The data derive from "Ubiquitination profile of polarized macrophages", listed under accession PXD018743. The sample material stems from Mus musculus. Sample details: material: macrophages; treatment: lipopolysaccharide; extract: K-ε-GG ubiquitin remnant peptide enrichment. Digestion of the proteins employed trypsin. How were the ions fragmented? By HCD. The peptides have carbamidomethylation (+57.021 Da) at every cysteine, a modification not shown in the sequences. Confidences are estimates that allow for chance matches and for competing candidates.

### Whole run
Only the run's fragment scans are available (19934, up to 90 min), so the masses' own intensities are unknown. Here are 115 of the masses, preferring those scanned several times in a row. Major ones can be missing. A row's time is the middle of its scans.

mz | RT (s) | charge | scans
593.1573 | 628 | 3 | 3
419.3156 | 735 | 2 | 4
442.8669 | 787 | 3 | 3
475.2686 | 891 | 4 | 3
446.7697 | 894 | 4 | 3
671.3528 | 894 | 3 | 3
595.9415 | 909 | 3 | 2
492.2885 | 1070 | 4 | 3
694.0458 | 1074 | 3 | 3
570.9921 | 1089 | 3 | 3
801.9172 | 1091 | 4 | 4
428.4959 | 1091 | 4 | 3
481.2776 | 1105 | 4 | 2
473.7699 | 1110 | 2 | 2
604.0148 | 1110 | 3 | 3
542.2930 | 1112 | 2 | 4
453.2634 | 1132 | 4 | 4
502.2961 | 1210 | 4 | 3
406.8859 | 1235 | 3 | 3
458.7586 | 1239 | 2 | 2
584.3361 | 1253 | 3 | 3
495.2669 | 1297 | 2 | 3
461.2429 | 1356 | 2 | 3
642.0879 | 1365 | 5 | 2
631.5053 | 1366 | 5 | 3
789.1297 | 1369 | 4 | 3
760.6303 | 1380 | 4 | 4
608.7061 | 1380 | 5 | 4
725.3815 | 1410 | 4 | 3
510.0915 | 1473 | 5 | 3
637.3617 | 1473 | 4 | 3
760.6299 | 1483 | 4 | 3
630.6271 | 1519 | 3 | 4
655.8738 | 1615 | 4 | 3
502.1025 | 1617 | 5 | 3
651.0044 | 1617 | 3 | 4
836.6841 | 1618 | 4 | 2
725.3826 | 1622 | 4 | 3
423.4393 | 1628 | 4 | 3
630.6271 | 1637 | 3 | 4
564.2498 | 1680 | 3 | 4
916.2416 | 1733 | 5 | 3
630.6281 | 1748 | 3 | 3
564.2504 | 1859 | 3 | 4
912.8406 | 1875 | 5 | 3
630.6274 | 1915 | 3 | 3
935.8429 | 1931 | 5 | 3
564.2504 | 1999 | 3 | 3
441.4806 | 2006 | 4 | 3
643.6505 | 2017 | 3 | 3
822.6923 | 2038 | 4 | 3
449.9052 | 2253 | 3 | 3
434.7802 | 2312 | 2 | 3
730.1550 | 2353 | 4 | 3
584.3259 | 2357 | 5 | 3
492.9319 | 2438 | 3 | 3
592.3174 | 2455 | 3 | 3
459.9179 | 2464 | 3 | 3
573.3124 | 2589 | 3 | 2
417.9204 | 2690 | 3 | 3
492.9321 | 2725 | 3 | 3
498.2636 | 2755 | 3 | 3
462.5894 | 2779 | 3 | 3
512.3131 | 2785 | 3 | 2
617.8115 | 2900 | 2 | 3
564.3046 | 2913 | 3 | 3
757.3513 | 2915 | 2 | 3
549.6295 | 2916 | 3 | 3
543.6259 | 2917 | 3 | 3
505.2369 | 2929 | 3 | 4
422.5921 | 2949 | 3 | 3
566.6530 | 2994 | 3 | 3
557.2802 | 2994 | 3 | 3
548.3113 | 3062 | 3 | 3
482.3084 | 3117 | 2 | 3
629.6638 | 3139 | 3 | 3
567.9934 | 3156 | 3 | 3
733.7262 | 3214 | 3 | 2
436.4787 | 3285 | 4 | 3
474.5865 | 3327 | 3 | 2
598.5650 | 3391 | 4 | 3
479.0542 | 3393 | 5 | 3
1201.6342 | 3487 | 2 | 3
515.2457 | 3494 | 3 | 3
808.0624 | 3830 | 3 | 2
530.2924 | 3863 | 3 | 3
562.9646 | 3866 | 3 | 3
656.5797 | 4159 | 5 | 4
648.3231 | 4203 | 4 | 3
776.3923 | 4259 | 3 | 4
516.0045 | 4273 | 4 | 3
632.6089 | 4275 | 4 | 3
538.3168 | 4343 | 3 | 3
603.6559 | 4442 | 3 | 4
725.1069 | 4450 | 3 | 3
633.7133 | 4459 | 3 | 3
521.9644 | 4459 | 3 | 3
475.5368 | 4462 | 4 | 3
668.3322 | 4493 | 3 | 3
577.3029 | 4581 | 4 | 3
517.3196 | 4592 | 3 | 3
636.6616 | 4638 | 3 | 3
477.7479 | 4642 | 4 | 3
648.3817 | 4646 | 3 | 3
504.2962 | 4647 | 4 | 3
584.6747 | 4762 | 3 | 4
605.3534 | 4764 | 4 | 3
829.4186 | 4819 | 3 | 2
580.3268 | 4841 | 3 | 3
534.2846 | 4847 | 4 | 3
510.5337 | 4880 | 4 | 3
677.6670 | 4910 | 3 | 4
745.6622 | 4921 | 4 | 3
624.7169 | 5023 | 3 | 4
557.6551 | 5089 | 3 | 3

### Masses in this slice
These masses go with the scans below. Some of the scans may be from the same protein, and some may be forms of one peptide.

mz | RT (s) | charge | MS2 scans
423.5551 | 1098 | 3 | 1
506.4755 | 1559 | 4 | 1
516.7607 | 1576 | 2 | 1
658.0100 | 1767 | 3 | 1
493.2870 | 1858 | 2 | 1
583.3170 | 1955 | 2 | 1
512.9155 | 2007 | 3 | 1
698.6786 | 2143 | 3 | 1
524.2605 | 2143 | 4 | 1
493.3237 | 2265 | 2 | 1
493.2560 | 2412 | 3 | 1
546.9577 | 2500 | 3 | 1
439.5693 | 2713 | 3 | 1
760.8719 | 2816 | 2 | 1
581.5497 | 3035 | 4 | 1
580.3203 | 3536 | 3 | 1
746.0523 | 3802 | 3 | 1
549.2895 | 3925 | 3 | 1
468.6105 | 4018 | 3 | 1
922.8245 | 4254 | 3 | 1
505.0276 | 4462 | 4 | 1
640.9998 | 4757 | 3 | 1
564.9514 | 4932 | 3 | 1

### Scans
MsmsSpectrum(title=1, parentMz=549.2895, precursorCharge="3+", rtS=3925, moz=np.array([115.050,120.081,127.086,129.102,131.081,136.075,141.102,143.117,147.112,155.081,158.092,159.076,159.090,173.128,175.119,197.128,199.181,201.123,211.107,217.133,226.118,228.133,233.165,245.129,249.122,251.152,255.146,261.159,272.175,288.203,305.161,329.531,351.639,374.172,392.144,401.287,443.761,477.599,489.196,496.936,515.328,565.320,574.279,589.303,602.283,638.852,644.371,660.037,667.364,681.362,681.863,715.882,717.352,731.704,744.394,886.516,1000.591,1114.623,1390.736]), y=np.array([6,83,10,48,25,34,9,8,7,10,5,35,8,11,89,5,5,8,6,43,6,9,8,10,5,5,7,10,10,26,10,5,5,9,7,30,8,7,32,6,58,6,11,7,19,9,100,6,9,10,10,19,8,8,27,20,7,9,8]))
Peak assignments: 175.12 y1 +R | 288.20 y2 +I | 401.29 y3 +L | 515.33 y4 +N | 644.37 y5 +E | 886.52 y6 +K[GG] | 443.76 y6^2+ | 1114.62 y8 +DL | 1390.74 y10 +FE | 744.39 y11^2+ +P | 159.08 b2 +TG | 158.09 y1-17 | 131.08 a2 | 228.13 a3 | 127.09 internal GP-28 | 155.08 internal GP | 217.13 internal PF-28 | 245.13 internal PF | 374.17 internal PFE | 392.14 internal FED | 489.20 internal PFED | 602.28 internal PFEDL | 120.08 imm. F
What it could be: {"TGPFEDLK[GG]ENLIR": 0.99}
Protein: Tyrosine-protein kinase SYK (Syk, P48025)

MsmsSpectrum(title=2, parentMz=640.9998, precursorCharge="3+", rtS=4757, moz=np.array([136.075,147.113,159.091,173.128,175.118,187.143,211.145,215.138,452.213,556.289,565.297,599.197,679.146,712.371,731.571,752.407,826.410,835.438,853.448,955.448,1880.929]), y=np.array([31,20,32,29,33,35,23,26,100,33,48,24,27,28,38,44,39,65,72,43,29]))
Peak assignments: 147.11 y1 +K | 452.21 y3 +SW[Dioxidation] | 565.30 y4 +L | 712.37 y5 +F | 826.41 y6 +N | 955.45 y7 +E | 556.29 b5 | 752.41 b7 +PV | 853.45 b8 +T | 835.44 b8-18 | 187.14 internal TI-28 | 215.14 internal TI | 159.09 imm. W
What it could be: {"LFHGTPVTIENFLSW[Dioxidation]K": 0.90}
Protein: RWD domain-containing protein 1 (Rwdd1, Q9CQK7)

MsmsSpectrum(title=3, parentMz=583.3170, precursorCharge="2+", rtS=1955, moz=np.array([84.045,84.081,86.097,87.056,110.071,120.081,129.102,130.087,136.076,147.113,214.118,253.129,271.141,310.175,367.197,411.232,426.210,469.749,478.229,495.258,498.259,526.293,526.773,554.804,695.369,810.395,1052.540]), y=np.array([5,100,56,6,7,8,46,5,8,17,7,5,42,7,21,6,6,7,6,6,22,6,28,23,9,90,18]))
Peak assignments: 147.11 y1 +K | 310.18 y2 +Y | 367.20 y3 +G | 495.26 y4 +Q | 695.37 y6 +SL | 810.40 y7 +D | 1052.54 y8 +K[GG] | 526.77 y8^2+ | 129.10 y1-18 | 130.09 y1-17 | 478.23 y4-17 | 84.05 imm. Q-17 | 84.08 imm. K-17 | 86.10 imm. L/I | 136.08 imm. Y
What it could be: {"LK[GG]DSLQGYK": 0.90}
Protein: TBC1 domain family member 2B (Tbc1d2b, Q3U0J8)

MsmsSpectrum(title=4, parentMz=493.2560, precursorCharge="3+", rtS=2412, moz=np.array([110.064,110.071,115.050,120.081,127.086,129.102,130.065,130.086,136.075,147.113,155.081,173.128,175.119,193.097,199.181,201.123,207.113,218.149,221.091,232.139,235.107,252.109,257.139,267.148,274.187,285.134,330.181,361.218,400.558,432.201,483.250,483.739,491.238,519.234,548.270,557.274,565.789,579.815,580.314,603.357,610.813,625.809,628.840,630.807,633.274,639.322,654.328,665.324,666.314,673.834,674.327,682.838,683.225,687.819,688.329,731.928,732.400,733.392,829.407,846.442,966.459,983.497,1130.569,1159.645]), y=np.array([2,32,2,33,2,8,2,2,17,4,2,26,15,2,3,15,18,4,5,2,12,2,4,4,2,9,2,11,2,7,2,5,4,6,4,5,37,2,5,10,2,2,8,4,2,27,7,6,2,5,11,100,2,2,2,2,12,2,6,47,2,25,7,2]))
Peak assignments: 175.12 y1 +R | 274.19 y2 +V | 361.22 y3 +S | 603.36 y4 +K[GG] | 732.40 y5 +E | 846.44 y6 +N | 983.50 y7 +H | 1130.57 y8 +F | 565.79 y8^2+ | 639.32 y9^2+ +F | 682.84 y10^2+ +S | 201.12 b2 +IS | 483.25 y7-18^2+ | 483.74 y7-17^2+ | 557.27 y8-17^2+ | 630.81 y9-17^2+ | 673.83 y10-18^2+ | 674.33 y10-17^2+ | 330.18 b3-18 | 173.13 a2 | 207.11 internal SF-28 | 235.11 internal SF | 252.11 internal HN | 257.14 internal FH-28 | 285.13 internal FH | 432.20 internal FFH | 519.23 internal SFFH | 110.07 imm. H | 120.08 imm. F
What it could be: {"ISFFHNEK[GG]SVR": 0.99}
Protein: Low affinity immunoglobulin gamma Fc region receptor II (Fcgr2, P08101) (or a close relative)

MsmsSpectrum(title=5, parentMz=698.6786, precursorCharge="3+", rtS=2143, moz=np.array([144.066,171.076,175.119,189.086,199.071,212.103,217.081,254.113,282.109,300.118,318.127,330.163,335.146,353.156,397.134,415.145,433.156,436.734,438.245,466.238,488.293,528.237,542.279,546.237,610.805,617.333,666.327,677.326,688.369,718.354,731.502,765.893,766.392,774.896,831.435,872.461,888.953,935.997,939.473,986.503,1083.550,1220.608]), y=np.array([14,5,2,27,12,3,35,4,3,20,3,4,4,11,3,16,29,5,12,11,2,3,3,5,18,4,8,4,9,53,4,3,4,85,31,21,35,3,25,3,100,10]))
Peak assignments: 175.12 y1 +R | 488.29 y3 +K[GG]A | 617.33 y4 +E | 688.37 y5 +A | 872.46 y7 +PS | 436.73 y7^2+ | 986.50 y8 +N | 1083.55 y9 +P | 542.28 y9^2+ | 1220.61 y10 +H | 610.81 y10^2+ | 718.35 y12^2+ +SQ | 774.90 y13^2+ +I | 831.44 y14^2+ +I | 888.95 y15^2+ +D | 939.47 y16^2+ +T | 217.08 b2 +DT | 318.13 b3 +T | 433.16 b4 +D | 546.24 b5 +I | 666.33 y11-17^2+ | 765.89 y13-18^2+ | 766.39 y13-17^2+ | 199.07 b2-18 | 300.12 b3-18 | 415.15 b4-18 | 528.24 b5-18 | 189.09 a2 | 212.10 internal PN | 330.16 internal TDI | 335.15 internal SQH-18 | 353.16 internal SQH | 466.24 internal ISQH
What it could be: {"DTTDIISQHPNPSAEK[GG]AR": 0.99}
Protein: TBC1 domain family member 2B (Tbc1d2b, Q3U0J8)

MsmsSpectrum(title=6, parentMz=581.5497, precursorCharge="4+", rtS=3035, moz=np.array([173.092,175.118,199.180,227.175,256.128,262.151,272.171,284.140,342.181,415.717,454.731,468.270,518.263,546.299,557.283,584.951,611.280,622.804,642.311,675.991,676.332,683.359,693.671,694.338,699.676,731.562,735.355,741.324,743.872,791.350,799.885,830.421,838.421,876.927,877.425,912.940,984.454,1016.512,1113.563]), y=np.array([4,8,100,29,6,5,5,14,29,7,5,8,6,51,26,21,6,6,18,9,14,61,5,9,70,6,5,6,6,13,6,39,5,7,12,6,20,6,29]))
Peak assignments: 175.12 y1 +R | 262.15 y2 +S | 546.30 y5 +GNI | 683.36 y6 +H | 342.18 y6^2+ | 830.42 y7 +F | 415.72 y7^2+ | 1016.51 y8 +W | 1113.56 y9 +P | 557.28 y9^2+ | 622.80 y10^2+ +M | 743.87 y11^2+ +K[GG] | 876.93 y13^2+ +HE | 584.95 y13^3+ | 642.31 y15^3+ +TA | 675.99 y16^3+ +T | 699.68 y17^3+ +A | 227.18 b2 +LI | 735.36 y11-17^2+ | 799.89 y12-17^2+ | 199.18 a2 | 173.09 internal AT | 284.14 internal PW | 877.43 y13^2+ 13C
What it could be: {"LIATTAHEK[GG]MPWFHGNISR": 0.99}
Protein: Tyrosine-protein kinase SYK (Syk, P48025)

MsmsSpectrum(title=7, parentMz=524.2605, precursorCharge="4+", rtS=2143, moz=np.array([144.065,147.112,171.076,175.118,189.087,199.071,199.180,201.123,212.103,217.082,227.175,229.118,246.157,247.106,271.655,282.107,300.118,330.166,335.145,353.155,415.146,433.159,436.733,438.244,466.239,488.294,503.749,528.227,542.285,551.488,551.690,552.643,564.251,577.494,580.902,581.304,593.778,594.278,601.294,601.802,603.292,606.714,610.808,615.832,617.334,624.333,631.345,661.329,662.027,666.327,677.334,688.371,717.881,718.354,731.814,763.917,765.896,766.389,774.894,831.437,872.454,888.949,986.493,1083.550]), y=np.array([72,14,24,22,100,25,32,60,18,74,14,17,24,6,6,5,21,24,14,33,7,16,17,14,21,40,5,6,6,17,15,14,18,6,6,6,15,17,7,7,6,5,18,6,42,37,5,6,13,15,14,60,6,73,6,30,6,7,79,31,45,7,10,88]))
The same neutral mass as scan 5, at another charge and at about the same time. Shared peaks include scan 5's y8, y9, y9^2+, y10^2+, y12^2+, y13^2+, y14^2+ and y15^2+.
Peak assignments: 175.12 y1 +R | 246.16 y2 +A | 488.29 y3 +K[GG] | 617.33 y4 +E | 688.37 y5 +A | 872.45 y7 +PS | 436.73 y7^2+ | 986.49 y8 +N | 1083.55 y9 +P | 542.29 y9^2+ | 610.81 y10^2+ +H | 718.35 y12^2+ +SQ | 774.89 y13^2+ +I | 831.44 y14^2+ +I | 888.95 y15^2+ +D | 217.08 b2 +DT | 433.16 b4 +TD | 601.80 y10-18^2+ | 666.33 y11-17^2+ | 765.90 y13-18^2+ | 766.39 y13-17^2+ | 199.07 b2-18 | 300.12 b3-18 | 415.15 b4-18 | 528.23 b5-18 | 189.09 a2 | 199.18 internal II-28 | 201.12 internal IS | 212.10 internal PN | 227.18 internal II | 229.12 internal DI | 330.17 internal TDI | 335.15 internal SQH-18 | 353.16 internal SQH | 466.24 internal ISQH
What it could be: {"DTTDIISQHPNPSAEK[GG]AR": 0.99}
Protein: TBC1 domain family member 2B (Tbc1d2b, Q3U0J8)

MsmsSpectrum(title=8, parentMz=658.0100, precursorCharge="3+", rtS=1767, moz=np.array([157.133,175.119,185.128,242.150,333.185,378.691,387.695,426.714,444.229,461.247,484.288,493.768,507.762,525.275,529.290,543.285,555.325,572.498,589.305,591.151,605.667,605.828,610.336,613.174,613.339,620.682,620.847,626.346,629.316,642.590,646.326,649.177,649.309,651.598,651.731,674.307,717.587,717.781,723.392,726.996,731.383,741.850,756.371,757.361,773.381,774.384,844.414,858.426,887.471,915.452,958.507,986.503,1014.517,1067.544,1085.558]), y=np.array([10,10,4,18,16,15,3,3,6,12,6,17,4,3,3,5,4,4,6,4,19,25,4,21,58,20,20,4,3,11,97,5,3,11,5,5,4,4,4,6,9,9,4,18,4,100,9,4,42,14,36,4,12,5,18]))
Peak assignments: 175.12 y1 +R | 333.19 y3 +GT | 461.25 y4 +Q | 589.31 y5 +Q | 646.33 y6 +G | 774.38 y7 +Q | 387.70 y7^2+ | 887.47 y8 +I | 958.51 y9 +A | 529.29 y10^2+ +V | 242.15 b2 +IQ | 484.29 b3 +K[GG] | 555.33 b4 +A | 858.43 b7 +SSE | 915.45 b8 +G | 1014.52 b9 +V | 507.76 b9^2+ | 1085.56 b10 +A | 543.29 b10^2+ | 756.37 y7-18 | 757.36 y7-17 | 378.69 y7-18^2+ | 1067.54 b10-18 | 157.13 internal AI-28 | 185.13 internal AI
What it could be: {"IQK[GG]ASSEGVAIQGQQGTR": 0.99}
Protein: MKIAA0225 protein (Nup205, Q6ZQG1)

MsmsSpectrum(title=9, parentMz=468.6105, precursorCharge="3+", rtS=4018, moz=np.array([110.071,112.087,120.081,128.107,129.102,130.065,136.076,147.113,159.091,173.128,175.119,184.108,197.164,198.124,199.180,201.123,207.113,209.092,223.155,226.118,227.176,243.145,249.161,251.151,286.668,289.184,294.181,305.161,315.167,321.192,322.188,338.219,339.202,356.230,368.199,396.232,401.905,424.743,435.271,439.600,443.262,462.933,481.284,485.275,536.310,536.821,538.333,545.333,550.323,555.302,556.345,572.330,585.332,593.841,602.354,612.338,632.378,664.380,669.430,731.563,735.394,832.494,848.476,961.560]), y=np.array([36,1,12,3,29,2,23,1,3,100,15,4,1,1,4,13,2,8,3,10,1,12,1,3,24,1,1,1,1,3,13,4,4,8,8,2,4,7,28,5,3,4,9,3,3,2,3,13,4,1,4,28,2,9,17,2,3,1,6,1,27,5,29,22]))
Peak assignments: 175.12 y1 +R | 322.19 y2 +F | 435.27 y3 +L | 572.33 y4 +H | 286.67 y4^2+ | 735.39 y5 +Y | 368.20 y5^2+ | 848.48 y6 +L | 424.74 y6^2+ | 961.56 y7 +L | 481.28 y7^2+ | 545.33 y8^2+ +K | 602.35 y9^2+ +N | 401.91 y9^3+ | 439.60 y10^3+ +L | 201.12 b2 +SL | 315.17 b3 +N | 443.26 b4 +K | 556.35 b5 +L | 669.43 b6 +L | 832.49 b7 +Y | 485.28 b8^2+ +H | 305.16 y2-17 | 555.30 y4-17 | 536.82 y8-17^2+ | 593.84 y9-17^2+ | 538.33 b5-18 | 173.13 a2 | 462.93 precursor-17^3+ | 199.18 internal LL-28 | 223.16 internal HL-28 | 227.18 internal LL | 243.15 internal NK | 251.15 internal HL | 356.23 internal LNK | 110.07 imm. H | 112.09 imm. R-17 | 120.08 imm. F | 136.08 imm. Y
What it could be: {"SLNKLLYHLFR": 0.99}
Protein: E3 ubiquitin-protein ligase listerin (Ltn1, Q6A009)

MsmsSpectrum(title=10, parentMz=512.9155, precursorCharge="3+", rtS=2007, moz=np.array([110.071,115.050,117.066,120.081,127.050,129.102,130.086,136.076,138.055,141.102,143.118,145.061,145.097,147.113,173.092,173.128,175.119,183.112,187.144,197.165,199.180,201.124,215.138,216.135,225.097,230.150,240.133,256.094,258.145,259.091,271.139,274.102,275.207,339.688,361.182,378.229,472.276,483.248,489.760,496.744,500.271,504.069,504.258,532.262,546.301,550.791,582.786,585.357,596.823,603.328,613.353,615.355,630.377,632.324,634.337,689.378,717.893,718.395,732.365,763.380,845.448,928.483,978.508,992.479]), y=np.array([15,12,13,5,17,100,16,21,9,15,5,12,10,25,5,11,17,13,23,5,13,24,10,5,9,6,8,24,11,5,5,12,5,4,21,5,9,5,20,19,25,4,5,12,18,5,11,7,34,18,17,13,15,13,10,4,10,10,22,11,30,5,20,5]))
Peak assignments: 175.12 y1 +R | 361.18 y3 +GE | 603.33 y4 +K[GG] | 732.37 y5 +E | 845.45 y6 +L | 992.48 y7 +M[Oxidation] | 496.74 y7^2+ | 532.26 y8^2+ +A | 582.79 y9^2+ +T | 632.32 y10^2+ +V | 145.06 b2 +GS | 274.10 b3 +E | 928.48 y7-64 | 550.79 y9-64^2+ | 127.05 b2-18 | 256.09 b3-18 | 117.07 a2
What it could be: {"GSEVTAM[Oxidation]LEK[GG]GER": 0.99}
Protein: Tyrosine-protein kinase SYK (Syk, P48025)

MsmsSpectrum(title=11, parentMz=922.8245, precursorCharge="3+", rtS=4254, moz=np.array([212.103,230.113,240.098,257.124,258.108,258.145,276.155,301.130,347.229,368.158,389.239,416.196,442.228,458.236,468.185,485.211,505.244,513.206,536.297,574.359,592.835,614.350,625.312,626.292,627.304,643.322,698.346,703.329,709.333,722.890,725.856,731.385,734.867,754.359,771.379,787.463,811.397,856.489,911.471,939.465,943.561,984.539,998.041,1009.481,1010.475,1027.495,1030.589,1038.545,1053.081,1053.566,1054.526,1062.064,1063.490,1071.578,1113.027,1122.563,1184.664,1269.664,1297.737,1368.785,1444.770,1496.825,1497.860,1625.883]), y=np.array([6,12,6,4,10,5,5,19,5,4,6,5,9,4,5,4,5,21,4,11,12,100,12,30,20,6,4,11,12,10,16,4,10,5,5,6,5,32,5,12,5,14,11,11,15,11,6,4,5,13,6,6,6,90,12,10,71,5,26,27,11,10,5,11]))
Peak assignments: 276.16 y2 +EK | 389.24 y3 +L | 614.35 y5 +PQ | 856.49 y6 +K[GG] | 984.54 y7 +Q | 1071.58 y8 +S | 536.30 y8^2+ | 1184.66 y9 +I | 592.84 y9^2+ | 1297.74 y10 +I | 1368.79 y11 +A | 1496.83 y12 +Q | 1625.88 y13 +E | 998.04 y17^2+ | 1062.06 y18^2+ +Q | 230.11 b2 +QT | 416.20 b3 +W | 643.32 b5 +NL | 771.38 b6 +Q | 1027.50 b9 +GQA | 258.15 y2-18 | 1053.57 y8-18 | 1053.08 y18-18^2+ | 212.10 b2-18 | 513.21 b4-17 | 625.31 b5-18 | 626.29 b5-17 | 754.36 b6-17 | 1009.48 b9-18 | 1010.48 b9-17 | 1122.56 b10-18 | 240.10 internal EQ-18 | 257.12 internal GQA | 258.11 internal EQ | 301.13 internal WN | 442.23 internal QALE | 458.24 internal SQK[GG]
What it could be: {"QTWNLQGQALEQAIISQK[GG]PQLEK via the M+1 peak": 0.99}
Protein: Tyrosine-protein kinase SYK (Syk, P48025)

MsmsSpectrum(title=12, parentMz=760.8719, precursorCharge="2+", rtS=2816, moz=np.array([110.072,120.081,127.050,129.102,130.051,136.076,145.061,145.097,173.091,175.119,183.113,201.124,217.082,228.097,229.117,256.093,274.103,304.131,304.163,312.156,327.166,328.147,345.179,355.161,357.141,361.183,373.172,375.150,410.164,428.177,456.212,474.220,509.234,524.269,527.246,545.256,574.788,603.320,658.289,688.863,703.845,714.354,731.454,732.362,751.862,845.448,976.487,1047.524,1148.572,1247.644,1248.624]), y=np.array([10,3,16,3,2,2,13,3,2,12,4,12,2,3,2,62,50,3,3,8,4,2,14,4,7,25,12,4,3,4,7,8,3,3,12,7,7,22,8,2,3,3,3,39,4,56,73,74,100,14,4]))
Compared with scan 10, this peptide measures about 16.00 Da lighter. Shared peaks include that scan's b2, b3, y1, y3, y4, y5 and y6. Shifted by that mass, divided by the ion's charge: that scan's y7 to 976.49, y8^2+ to 524.27, y9^2+ to 574.79.
Peak assignments: 175.12 y1 +R | 304.16 y2 +E | 361.18 y3 +G | 603.32 y4 +K[GG] | 732.36 y5 +E | 845.45 y6 +L | 976.49 y7 +M | 1047.52 y8 +A | 524.27 y8^2+ | 1148.57 y9 +T | 574.79 y9^2+ | 1247.64 y10 +V | 145.06 b2 +GS | 274.10 b3 +E | 373.17 b4 +V | 474.22 b5 +T | 545.26 b6 +A | 714.35 y5-18 | 127.05 b2-18 | 256.09 b3-18 | 355.16 b4-18 | 456.21 b5-18 | 527.25 b6-18 | 658.29 b7-18 | 345.18 a4 | 751.86 precursor-18^2+ | 145.10 internal TA-28 | 173.09 internal TA | 183.11 internal VT-18 | 201.12 internal VT | 217.08 internal SE | 229.12 internal EV | 304.13 internal TAM
What it could be: {"GSEVTAMLEK[GG]GER": 0.99}
Protein: Tyrosine-protein kinase SYK (Syk, P48025)

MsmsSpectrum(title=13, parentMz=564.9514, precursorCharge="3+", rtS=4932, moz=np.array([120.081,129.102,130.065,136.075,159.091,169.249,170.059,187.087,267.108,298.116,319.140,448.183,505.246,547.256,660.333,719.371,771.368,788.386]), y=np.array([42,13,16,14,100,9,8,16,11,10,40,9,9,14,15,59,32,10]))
Peak assignments: 319.14 y2 +HY | 448.18 y3 +E | 547.26 y4 +V | 660.33 y5 +L | 788.39 y6 +Q | 505.25 b3 +K[GG]FD | 719.37 b5 +TL | 771.37 y6-17 | 267.11 internal EH | 120.08 imm. F | 136.08 imm. Y | 159.09 imm. W
What it could be: {"K[GG]FDTLWQLVEHY": 0.99}
Protein: Tyrosine-protein kinase SYK (Syk, P48025)

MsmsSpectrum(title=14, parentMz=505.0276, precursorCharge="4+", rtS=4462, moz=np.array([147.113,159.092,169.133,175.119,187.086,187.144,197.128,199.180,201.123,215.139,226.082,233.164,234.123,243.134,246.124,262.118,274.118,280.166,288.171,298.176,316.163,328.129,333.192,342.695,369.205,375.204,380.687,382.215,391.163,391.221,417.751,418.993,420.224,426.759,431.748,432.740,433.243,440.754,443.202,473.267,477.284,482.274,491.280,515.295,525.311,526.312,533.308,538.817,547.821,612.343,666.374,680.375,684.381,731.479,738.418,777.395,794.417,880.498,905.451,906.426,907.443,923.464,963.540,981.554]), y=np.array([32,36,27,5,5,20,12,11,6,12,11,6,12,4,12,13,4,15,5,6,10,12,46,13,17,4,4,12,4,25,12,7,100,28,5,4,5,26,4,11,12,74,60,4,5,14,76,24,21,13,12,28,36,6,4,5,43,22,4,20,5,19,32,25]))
Peak assignments: 147.11 y1 +K | 333.19 y2 +W | 420.22 y3 +S | 533.31 y4 +L | 680.38 y5 +F | 794.42 y6 +N | 923.46 y7 +E | 526.31 b4 | 684.38 b6 +GT | 342.70 b6^2+ | 391.22 b7^2+ +P | 880.50 b8 +V | 440.75 b8^2+ | 981.55 b9 +T | 491.28 b9^2+ | 547.82 b10^2+ +I | 612.34 b11^2+ +E | 316.16 y2-17 | 515.30 y4-18 | 777.40 y6-17 | 905.45 y7-18 | 906.43 y7-17 | 666.37 b6-18 | 382.22 b7-18^2+ | 431.75 b8-18^2+ | 963.54 b9-18 | 482.27 b9-18^2+ | 538.82 b10-18^2+ | 169.13 internal PV-28 | 187.14 internal TI-28 | 197.13 internal PV | 201.12 internal VT | 215.14 internal TI | 234.12 internal NF-28 | 243.13 internal IE | 246.12 internal SW-28 | 262.12 internal NF | 274.12 internal SW | 280.17 internal TPV-18 | 298.18 internal TPV | 375.20 internal NFL | 391.16 internal ENF | 443.20 internal FHGT | 159.09 imm. W
What it could be: {"KLFHGTPVTIENFLSWK": 0.99}
Protein: RWD domain-containing protein 1 (Rwdd1, Q9CQK7)

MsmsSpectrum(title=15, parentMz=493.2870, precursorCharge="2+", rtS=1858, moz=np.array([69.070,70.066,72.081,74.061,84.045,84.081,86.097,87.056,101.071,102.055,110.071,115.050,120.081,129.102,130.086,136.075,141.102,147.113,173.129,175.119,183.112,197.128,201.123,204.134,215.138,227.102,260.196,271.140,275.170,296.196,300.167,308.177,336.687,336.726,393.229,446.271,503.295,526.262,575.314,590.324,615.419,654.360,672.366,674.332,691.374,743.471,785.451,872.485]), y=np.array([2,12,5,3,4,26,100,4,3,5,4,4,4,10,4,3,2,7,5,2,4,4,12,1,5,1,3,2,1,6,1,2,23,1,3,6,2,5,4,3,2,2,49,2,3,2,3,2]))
Peak assignments: 147.11 y1 +K | 446.27 y3 +GK[GG] | 575.31 y4 +E | 672.37 y5 +P | 336.69 y5^2+ | 785.45 y6 +I | 393.23 y6^2+ | 872.49 y7 +S | 201.12 b2 +LS | 129.10 y1-18 | 130.09 y1-17 | 654.36 y5-18 | 183.11 b2-18 | 296.20 b3-18 | 173.13 a2 | 227.10 internal PE | 300.17 internal GK[GG] | 526.26 internal PEGK[GG] | 70.07 imm. P | 84.05 imm. E-18 | 84.08 imm. K-17 | 86.10 imm. L/I | 102.06 imm. E
What it could be: {"LSIPEGK[GG]K": 0.99}
Protein: Tyrosine-protein kinase SYK (Syk, P48025)

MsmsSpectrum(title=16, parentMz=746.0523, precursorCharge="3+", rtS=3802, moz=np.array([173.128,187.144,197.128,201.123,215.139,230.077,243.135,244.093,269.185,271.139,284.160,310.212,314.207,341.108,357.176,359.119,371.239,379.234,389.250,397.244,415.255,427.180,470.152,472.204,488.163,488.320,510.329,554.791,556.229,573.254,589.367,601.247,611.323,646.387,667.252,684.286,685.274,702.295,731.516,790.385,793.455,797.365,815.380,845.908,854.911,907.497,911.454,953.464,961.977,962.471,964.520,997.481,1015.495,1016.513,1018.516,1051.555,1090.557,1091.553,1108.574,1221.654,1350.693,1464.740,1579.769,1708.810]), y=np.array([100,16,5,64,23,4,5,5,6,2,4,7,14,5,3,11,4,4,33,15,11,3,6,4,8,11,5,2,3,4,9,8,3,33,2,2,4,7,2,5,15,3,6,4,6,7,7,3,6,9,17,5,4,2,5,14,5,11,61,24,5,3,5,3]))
Peak assignments: 389.25 y2 +K[GG]K | 488.32 y3 +V | 589.37 y4 +T | 646.39 y5 +G | 793.46 y6 +F | 907.50 y7 +N | 964.52 y8 +G | 1051.56 y9 +S | 1108.57 y10 +G | 554.79 y10^2+ | 1221.65 y11 +L | 1350.69 y12 +E | 1464.74 y13 +N | 1579.77 y14 +D | 790.39 y14^2+ | 1708.81 y15 +E | 854.91 y15^2+ | 911.45 y16^2+ +L | 961.98 y17^2+ +T | 1018.52 y18^2+ +L | 201.12 b2 +SL | 314.21 b3 +L | 415.26 b4 +T | 1015.50 b9 | 371.24 y2-18 | 1090.56 y10-18 | 1091.55 y10-17 | 845.91 y15-18^2+ | 953.46 y17-17^2+ | 397.24 b4-18 | 510.33 b5-18 | 997.48 b9-18 | 173.13 a2 | 187.14 internal LT-28 | 197.13 internal LT-18 | 215.14 internal LT | 230.08 internal DN | 243.14 internal LE | 244.09 internal NE | 341.11 internal EDN-18 | 357.18 internal NEL | 359.12 internal EDN | 472.20 internal LEDN | 488.16 internal EDNE | 962.47 y17^2+ 13C
What it could be: {"SLLTLEDNELGSGNFGTVK[GG]K": 0.99}
Protein: Tyrosine-protein kinase SYK (Syk, P48025)

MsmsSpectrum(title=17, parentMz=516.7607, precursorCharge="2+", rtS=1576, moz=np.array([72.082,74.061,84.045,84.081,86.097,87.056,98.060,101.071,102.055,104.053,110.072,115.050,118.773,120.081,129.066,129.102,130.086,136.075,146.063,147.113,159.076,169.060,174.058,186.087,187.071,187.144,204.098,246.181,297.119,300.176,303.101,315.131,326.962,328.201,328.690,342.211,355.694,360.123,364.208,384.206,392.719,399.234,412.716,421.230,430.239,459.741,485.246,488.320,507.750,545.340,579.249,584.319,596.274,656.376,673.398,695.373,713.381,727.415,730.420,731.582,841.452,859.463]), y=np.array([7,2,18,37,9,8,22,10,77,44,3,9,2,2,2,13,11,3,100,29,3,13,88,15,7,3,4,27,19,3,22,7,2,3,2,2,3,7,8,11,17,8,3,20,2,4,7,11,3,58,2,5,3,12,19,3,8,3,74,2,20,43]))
Peak assignments: 147.11 y1 +K | 246.18 y2 +V | 488.32 y3 +K[GG] | 545.34 y4 +G | 673.40 y5 +Q | 730.42 y6 +G | 859.46 y7 +E | 430.24 y7^2+ | 174.06 b1 +[Acetyl]-M | 303.10 b2 +E | 360.12 b3 +G | 129.10 y1-18 | 130.09 y1-17 | 656.38 y5-17 | 328.69 y5-17^2+ | 841.45 y7-18 | 421.23 y7-18^2+ | 146.06 a1 | 507.75 precursor-18^2+ | 159.08 internal EG-28 | 169.06 internal EG-18 | 186.09 internal GQ | 187.07 internal EG | 297.12 internal EGQ-18 | 315.13 internal EGQ | 342.21 internal K[GG]V | 399.23 internal GK[GG]V | 485.25 internal GQGK[GG] | 72.08 imm. V | 84.05 imm. E-18 | 84.08 imm. K-17 | 101.07 imm. Q | 102.06 imm. E | 104.05 imm. M
What it could be: {"[Acetyl]-MEGQGK[GG]VK": 0.99}
Protein: CAAX box 1 homolog A (Human) (Rtl8b, Q9D1F0)

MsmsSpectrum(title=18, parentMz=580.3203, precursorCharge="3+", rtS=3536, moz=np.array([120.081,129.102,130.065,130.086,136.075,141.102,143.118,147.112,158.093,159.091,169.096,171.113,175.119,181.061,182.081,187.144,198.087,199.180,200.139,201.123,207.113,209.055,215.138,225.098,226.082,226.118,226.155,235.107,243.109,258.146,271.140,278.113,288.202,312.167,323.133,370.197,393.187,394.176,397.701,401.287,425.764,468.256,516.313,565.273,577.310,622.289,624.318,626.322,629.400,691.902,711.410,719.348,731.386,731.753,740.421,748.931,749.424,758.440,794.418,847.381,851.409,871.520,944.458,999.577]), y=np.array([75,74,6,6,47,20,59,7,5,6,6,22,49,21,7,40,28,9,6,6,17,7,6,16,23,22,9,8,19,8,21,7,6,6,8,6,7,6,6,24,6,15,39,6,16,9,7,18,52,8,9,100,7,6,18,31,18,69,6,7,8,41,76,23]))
Peak assignments: 175.12 y1 +R | 288.20 y2 +L | 401.29 y3 +L | 516.31 y4 +D | 629.40 y5 +L | 758.44 y6 +E | 871.52 y7 +I | 999.58 y8 +Q | 748.93 y12^2+ | 243.11 b2 +QN | 158.09 y1-17 | 740.42 y6-18 | 225.10 b2-18 | 226.08 b2-17 | 323.13 b3-17 | 393.19 b4-18 | 394.18 b4-17 | 851.41 b7-17 | 312.17 a3 | 626.32 internal PASK[GG]Q
What it could be: {"QNPASK[GG]QIELDLLR": 0.99}
Protein: TBC1 domain family member 2B (Tbc1d2b, Q3U0J8)

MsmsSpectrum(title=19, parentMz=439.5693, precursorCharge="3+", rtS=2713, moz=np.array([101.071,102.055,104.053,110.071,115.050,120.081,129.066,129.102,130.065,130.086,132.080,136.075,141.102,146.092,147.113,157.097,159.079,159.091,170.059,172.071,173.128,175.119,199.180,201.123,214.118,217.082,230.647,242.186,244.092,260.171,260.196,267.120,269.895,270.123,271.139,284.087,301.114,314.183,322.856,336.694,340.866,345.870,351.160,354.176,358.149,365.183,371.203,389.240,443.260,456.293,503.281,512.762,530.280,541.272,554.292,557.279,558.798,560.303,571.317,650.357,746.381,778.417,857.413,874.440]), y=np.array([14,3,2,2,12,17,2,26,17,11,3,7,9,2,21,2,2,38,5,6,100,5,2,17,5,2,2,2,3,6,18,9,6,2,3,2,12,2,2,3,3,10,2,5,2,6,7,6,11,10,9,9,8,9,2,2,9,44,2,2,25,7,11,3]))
Peak assignments: 147.11 y1 +K | 260.20 y2 +L | 389.24 y3 +E | 503.28 y4 +N | 560.30 y5 +G | 746.38 y6 +W | 874.44 y7 +Q | 558.80 y8^2+ +K[GG] | 201.12 b2 +SL | 443.26 b3 +K[GG] | 571.32 b4 +Q | 129.10 y1-18 | 130.09 y1-17 | 242.19 y2-18 | 365.18 y6-17^2+ | 857.41 y7-17 | 554.29 b4-17 | 173.13 a2 | 172.07 internal GN | 244.09 internal NE | 301.11 internal GNE | 358.15 internal WGN | 371.20 internal K[GG]Q | 557.28 internal K[GG]QW | 101.07 imm. Q | 102.06 imm. E | 159.09 imm. W
What it could be: {"SLK[GG]QWGNELK": 0.99}
Protein: TBC1 domain family member 2B (Tbc1d2b, Q3U0J8)

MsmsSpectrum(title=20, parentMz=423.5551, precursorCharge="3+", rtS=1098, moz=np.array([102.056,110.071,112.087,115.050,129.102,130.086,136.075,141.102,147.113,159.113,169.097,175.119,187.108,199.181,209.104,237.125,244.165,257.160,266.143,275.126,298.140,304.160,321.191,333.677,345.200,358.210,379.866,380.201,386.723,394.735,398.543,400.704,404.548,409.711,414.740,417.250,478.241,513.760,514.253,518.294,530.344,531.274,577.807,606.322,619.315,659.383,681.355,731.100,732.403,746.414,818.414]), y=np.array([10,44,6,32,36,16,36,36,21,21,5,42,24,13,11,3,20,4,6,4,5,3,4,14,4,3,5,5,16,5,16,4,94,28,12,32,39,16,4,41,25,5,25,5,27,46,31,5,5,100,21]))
Peak assignments: 175.12 y1 +R | 304.16 y2 +E | 417.25 y3 +I | 518.29 y4 +T | 681.36 y5 +Y | 818.41 y6 +H | 409.71 y6^2+ | 478.24 y7^2+ +H | 513.76 y8^2+ +A | 400.70 y6-18^2+ | 102.06 imm. E | 110.07 imm. H | 112.09 imm. R-17 | 136.08 imm. Y
What it could be: {"K[GG]AHHYTIER": 0.99}
Protein: Tyrosine-protein kinase SYK (Syk, P48025)

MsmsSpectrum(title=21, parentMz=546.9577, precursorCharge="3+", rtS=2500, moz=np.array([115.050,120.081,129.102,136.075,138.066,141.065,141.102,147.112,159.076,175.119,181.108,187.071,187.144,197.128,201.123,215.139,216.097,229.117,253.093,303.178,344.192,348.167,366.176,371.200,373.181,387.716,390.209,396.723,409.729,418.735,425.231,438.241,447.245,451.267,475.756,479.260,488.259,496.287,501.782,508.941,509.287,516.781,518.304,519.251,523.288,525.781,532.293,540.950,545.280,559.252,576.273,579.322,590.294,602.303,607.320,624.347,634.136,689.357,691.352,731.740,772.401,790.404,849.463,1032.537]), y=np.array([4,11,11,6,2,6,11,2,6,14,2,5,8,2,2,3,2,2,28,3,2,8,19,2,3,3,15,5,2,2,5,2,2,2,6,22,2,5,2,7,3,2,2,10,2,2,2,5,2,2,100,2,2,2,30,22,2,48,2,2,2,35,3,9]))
Peak assignments: 175.12 y1 +R | 303.18 y2 +Q | 390.21 y3 +S | 519.25 y4 +E | 576.27 y5 +G | 689.36 y6 +L | 790.40 y7 +T | 1032.54 y8 +K[GG] | 253.09 b2 +HD | 366.18 b3 +L | 479.26 b4 +L | 607.32 b5 +Q | 849.46 b6 +K[GG] | 425.23 b6^2+ | 475.76 b7^2+ +T | 532.29 b8^2+ +L | 373.18 y3-17 | 772.40 y7-18 | 348.17 b3-18 | 590.29 b5-17 | 523.29 b8-18^2+ | 451.27 a4 | 579.32 a5 | 540.95 precursor-18^3+ | 159.08 internal GE-28 | 187.07 internal GE | 187.14 internal TL-28 | 197.13 internal TL-18 | 201.12 internal DL-28 | 215.14 internal TL | 216.10 internal SQ | 229.12 internal DL | 344.19 internal K[GG]T
What it could be: {"HDLLQK[GG]TLGESQR": 0.99}
Protein: SLIT-ROBO Rho GTPase-activating protein 2 (Srgap2, Q91Z67)

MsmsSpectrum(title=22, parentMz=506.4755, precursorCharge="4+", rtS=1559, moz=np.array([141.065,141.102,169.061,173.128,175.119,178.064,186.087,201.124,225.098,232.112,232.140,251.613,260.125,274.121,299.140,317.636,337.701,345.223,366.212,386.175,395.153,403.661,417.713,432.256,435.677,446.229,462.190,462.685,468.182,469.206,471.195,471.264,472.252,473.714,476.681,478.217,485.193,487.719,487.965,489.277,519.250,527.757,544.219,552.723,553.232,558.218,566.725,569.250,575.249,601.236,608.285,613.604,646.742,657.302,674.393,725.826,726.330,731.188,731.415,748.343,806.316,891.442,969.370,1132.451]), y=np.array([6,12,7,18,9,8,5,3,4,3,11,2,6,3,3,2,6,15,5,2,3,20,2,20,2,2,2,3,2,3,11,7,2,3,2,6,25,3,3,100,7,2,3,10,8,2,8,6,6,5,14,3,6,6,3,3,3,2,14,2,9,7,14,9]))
Peak assignments: 175.12 y1 +R | 232.14 y2 +G | 345.22 y3 +L | 432.26 y4 +S | 489.28 y5 +G | 731.42 y6 +K[GG] | 366.21 y6^2+ | 891.44 y7 +C | 446.23 y7^2+ | 527.76 y8^2+ +Y | 186.09 b2 +AN | 274.12 b5^2+ +HSH | 317.64 b6^2+ +S | 806.32 b8 +GD | 403.66 b8^2+ | 969.37 b9 +Y | 485.19 b9^2+ | 1132.45 b10 +Y | 566.73 b10^2+ | 646.74 b11^2+ +C | 471.26 y5-18 | 472.25 y5-17 | 169.06 b2-17 | 395.15 b8-17^2+ | 476.68 b9-17^2+ | 173.13 internal SL-28 | 201.12 internal SL | 225.10 internal HS
What it could be: {"ANHSHSGDYYCK[GG]GSLGR": 0.99}
Protein: Low affinity immunoglobulin gamma Fc region receptor II (Fcgr2, P08101)

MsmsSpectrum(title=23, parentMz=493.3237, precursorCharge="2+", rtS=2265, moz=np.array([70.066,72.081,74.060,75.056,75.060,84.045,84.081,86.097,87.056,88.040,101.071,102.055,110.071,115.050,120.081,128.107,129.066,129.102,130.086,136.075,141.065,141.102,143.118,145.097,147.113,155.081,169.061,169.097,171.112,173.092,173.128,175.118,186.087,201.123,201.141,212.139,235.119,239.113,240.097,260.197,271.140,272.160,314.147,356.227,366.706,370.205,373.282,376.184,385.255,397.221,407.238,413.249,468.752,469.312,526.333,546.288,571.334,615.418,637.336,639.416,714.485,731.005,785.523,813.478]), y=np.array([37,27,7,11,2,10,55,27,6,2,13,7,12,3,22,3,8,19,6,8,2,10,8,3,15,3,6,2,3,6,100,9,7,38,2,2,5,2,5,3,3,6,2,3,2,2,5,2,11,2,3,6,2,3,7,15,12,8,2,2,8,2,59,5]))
Peak assignments: 147.11 y1 +K | 260.20 y2 +L | 373.28 y3 +I | 615.42 y4 +K[GG] | 714.49 y5 +V | 785.52 y6 +A | 201.12 b2 +TV | 272.16 b3 +A | 129.10 y1-18 | 130.09 y1-17 | 74.06 a1 | 173.13 a2 | 143.12 internal VA-28 | 171.11 internal VA | 356.23 internal K[GG]I | 413.25 internal AVK[GG] | 469.31 internal K[GG]IL | 526.33 internal AVK[GG]I | 72.08 imm. V | 84.08 imm. K-17 | 86.10 imm. L/I
What it could be: {"TVAVK[GG]ILK": 0.99}
Protein: Tyrosine-protein kinase SYK (Syk, P48025)

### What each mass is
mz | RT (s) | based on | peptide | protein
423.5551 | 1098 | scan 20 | K[GG]AHHYTIER | Syk
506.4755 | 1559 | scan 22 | ANHSHSGDYYCK[GG]GSLGR | Fcgr2
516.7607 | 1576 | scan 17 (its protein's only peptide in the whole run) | [Acetyl]-MEGQGK[GG]VK | Rtl8b (rests on one peptide)
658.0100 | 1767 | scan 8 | IQK[GG]ASSEGVAIQGQQGTR | Nup205
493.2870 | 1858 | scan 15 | LSIPEGK[GG]K | Syk
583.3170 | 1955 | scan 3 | LK[GG]DSLQGYK | Tbc1d2b
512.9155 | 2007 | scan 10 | GSEVTAM[Oxidation]LEK[GG]GER | Syk
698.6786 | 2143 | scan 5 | DTTDIISQHPNPSAEK[GG]AR | Tbc1d2b
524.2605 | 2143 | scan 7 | DTTDIISQHPNPSAEK[GG]AR | Tbc1d2b
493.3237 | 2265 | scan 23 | TVAVK[GG]ILK | Syk
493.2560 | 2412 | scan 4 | ISFFHNEK[GG]SVR | Fcgr2 (or a close relative)
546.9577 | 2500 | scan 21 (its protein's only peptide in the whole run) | HDLLQK[GG]TLGESQR | Srgap2 (rests on one peptide)
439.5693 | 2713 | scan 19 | SLK[GG]QWGNELK | Tbc1d2b
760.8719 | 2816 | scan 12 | GSEVTAMLEK[GG]GER | Syk
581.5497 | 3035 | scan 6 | LIATTAHEK[GG]MPWFHGNISR | Syk
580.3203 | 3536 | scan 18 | QNPASK[GG]QIELDLLR | Tbc1d2b
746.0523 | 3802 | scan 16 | SLLTLEDNELGSGNFGTVK[GG]K | Syk
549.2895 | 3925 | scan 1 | TGPFEDLK[GG]ENLIR | Syk
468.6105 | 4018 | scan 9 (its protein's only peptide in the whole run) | SLNKLLYHLFR | Ltn1 (rests on one peptide)
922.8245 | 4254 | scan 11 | QTWNLQGQALEQAIISQK[GG]PQLEK via the M+1 peak | Syk
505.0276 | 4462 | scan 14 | KLFHGTPVTIENFLSWK | Rwdd1
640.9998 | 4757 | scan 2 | LFHGTPVTIENFLSW[Dioxidation]K | Rwdd1
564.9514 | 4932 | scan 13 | K[GG]FDTLWQLVEHY | Syk

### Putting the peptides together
- Scans 1, 6, 10, 11, 12, 13, 15, 16, 20 and 23: 9 peptides of Tyrosine-protein kinase SYK (Syk, P48025). These scans cover residues 59-67, 116-128, 133-174, 225-243, 362-381, 392-399 and 572-584 of its 629 residues.
- Scans 2 and 14: 2 peptides of RWD domain-containing protein 1 (Rwdd1, Q9CQK7). These scans cover residues 139-155 of its 243 residues.
- Scans 3, 5, 7, 18 and 19: 4 peptides of TBC1 domain family member 2B (Tbc1d2b, Q3U0J8). These scans cover residues 169-186, 219-228, 491-499 and 705-718 of its 965 residues.
- Scans 4 and 22: 2 peptides of Low affinity immunoglobulin gamma Fc region receptor II (Fcgr2, P08101). These scans cover residues 149-159 and 172-188 of its 330 residues. 1 of the peptides could also come from a close relative.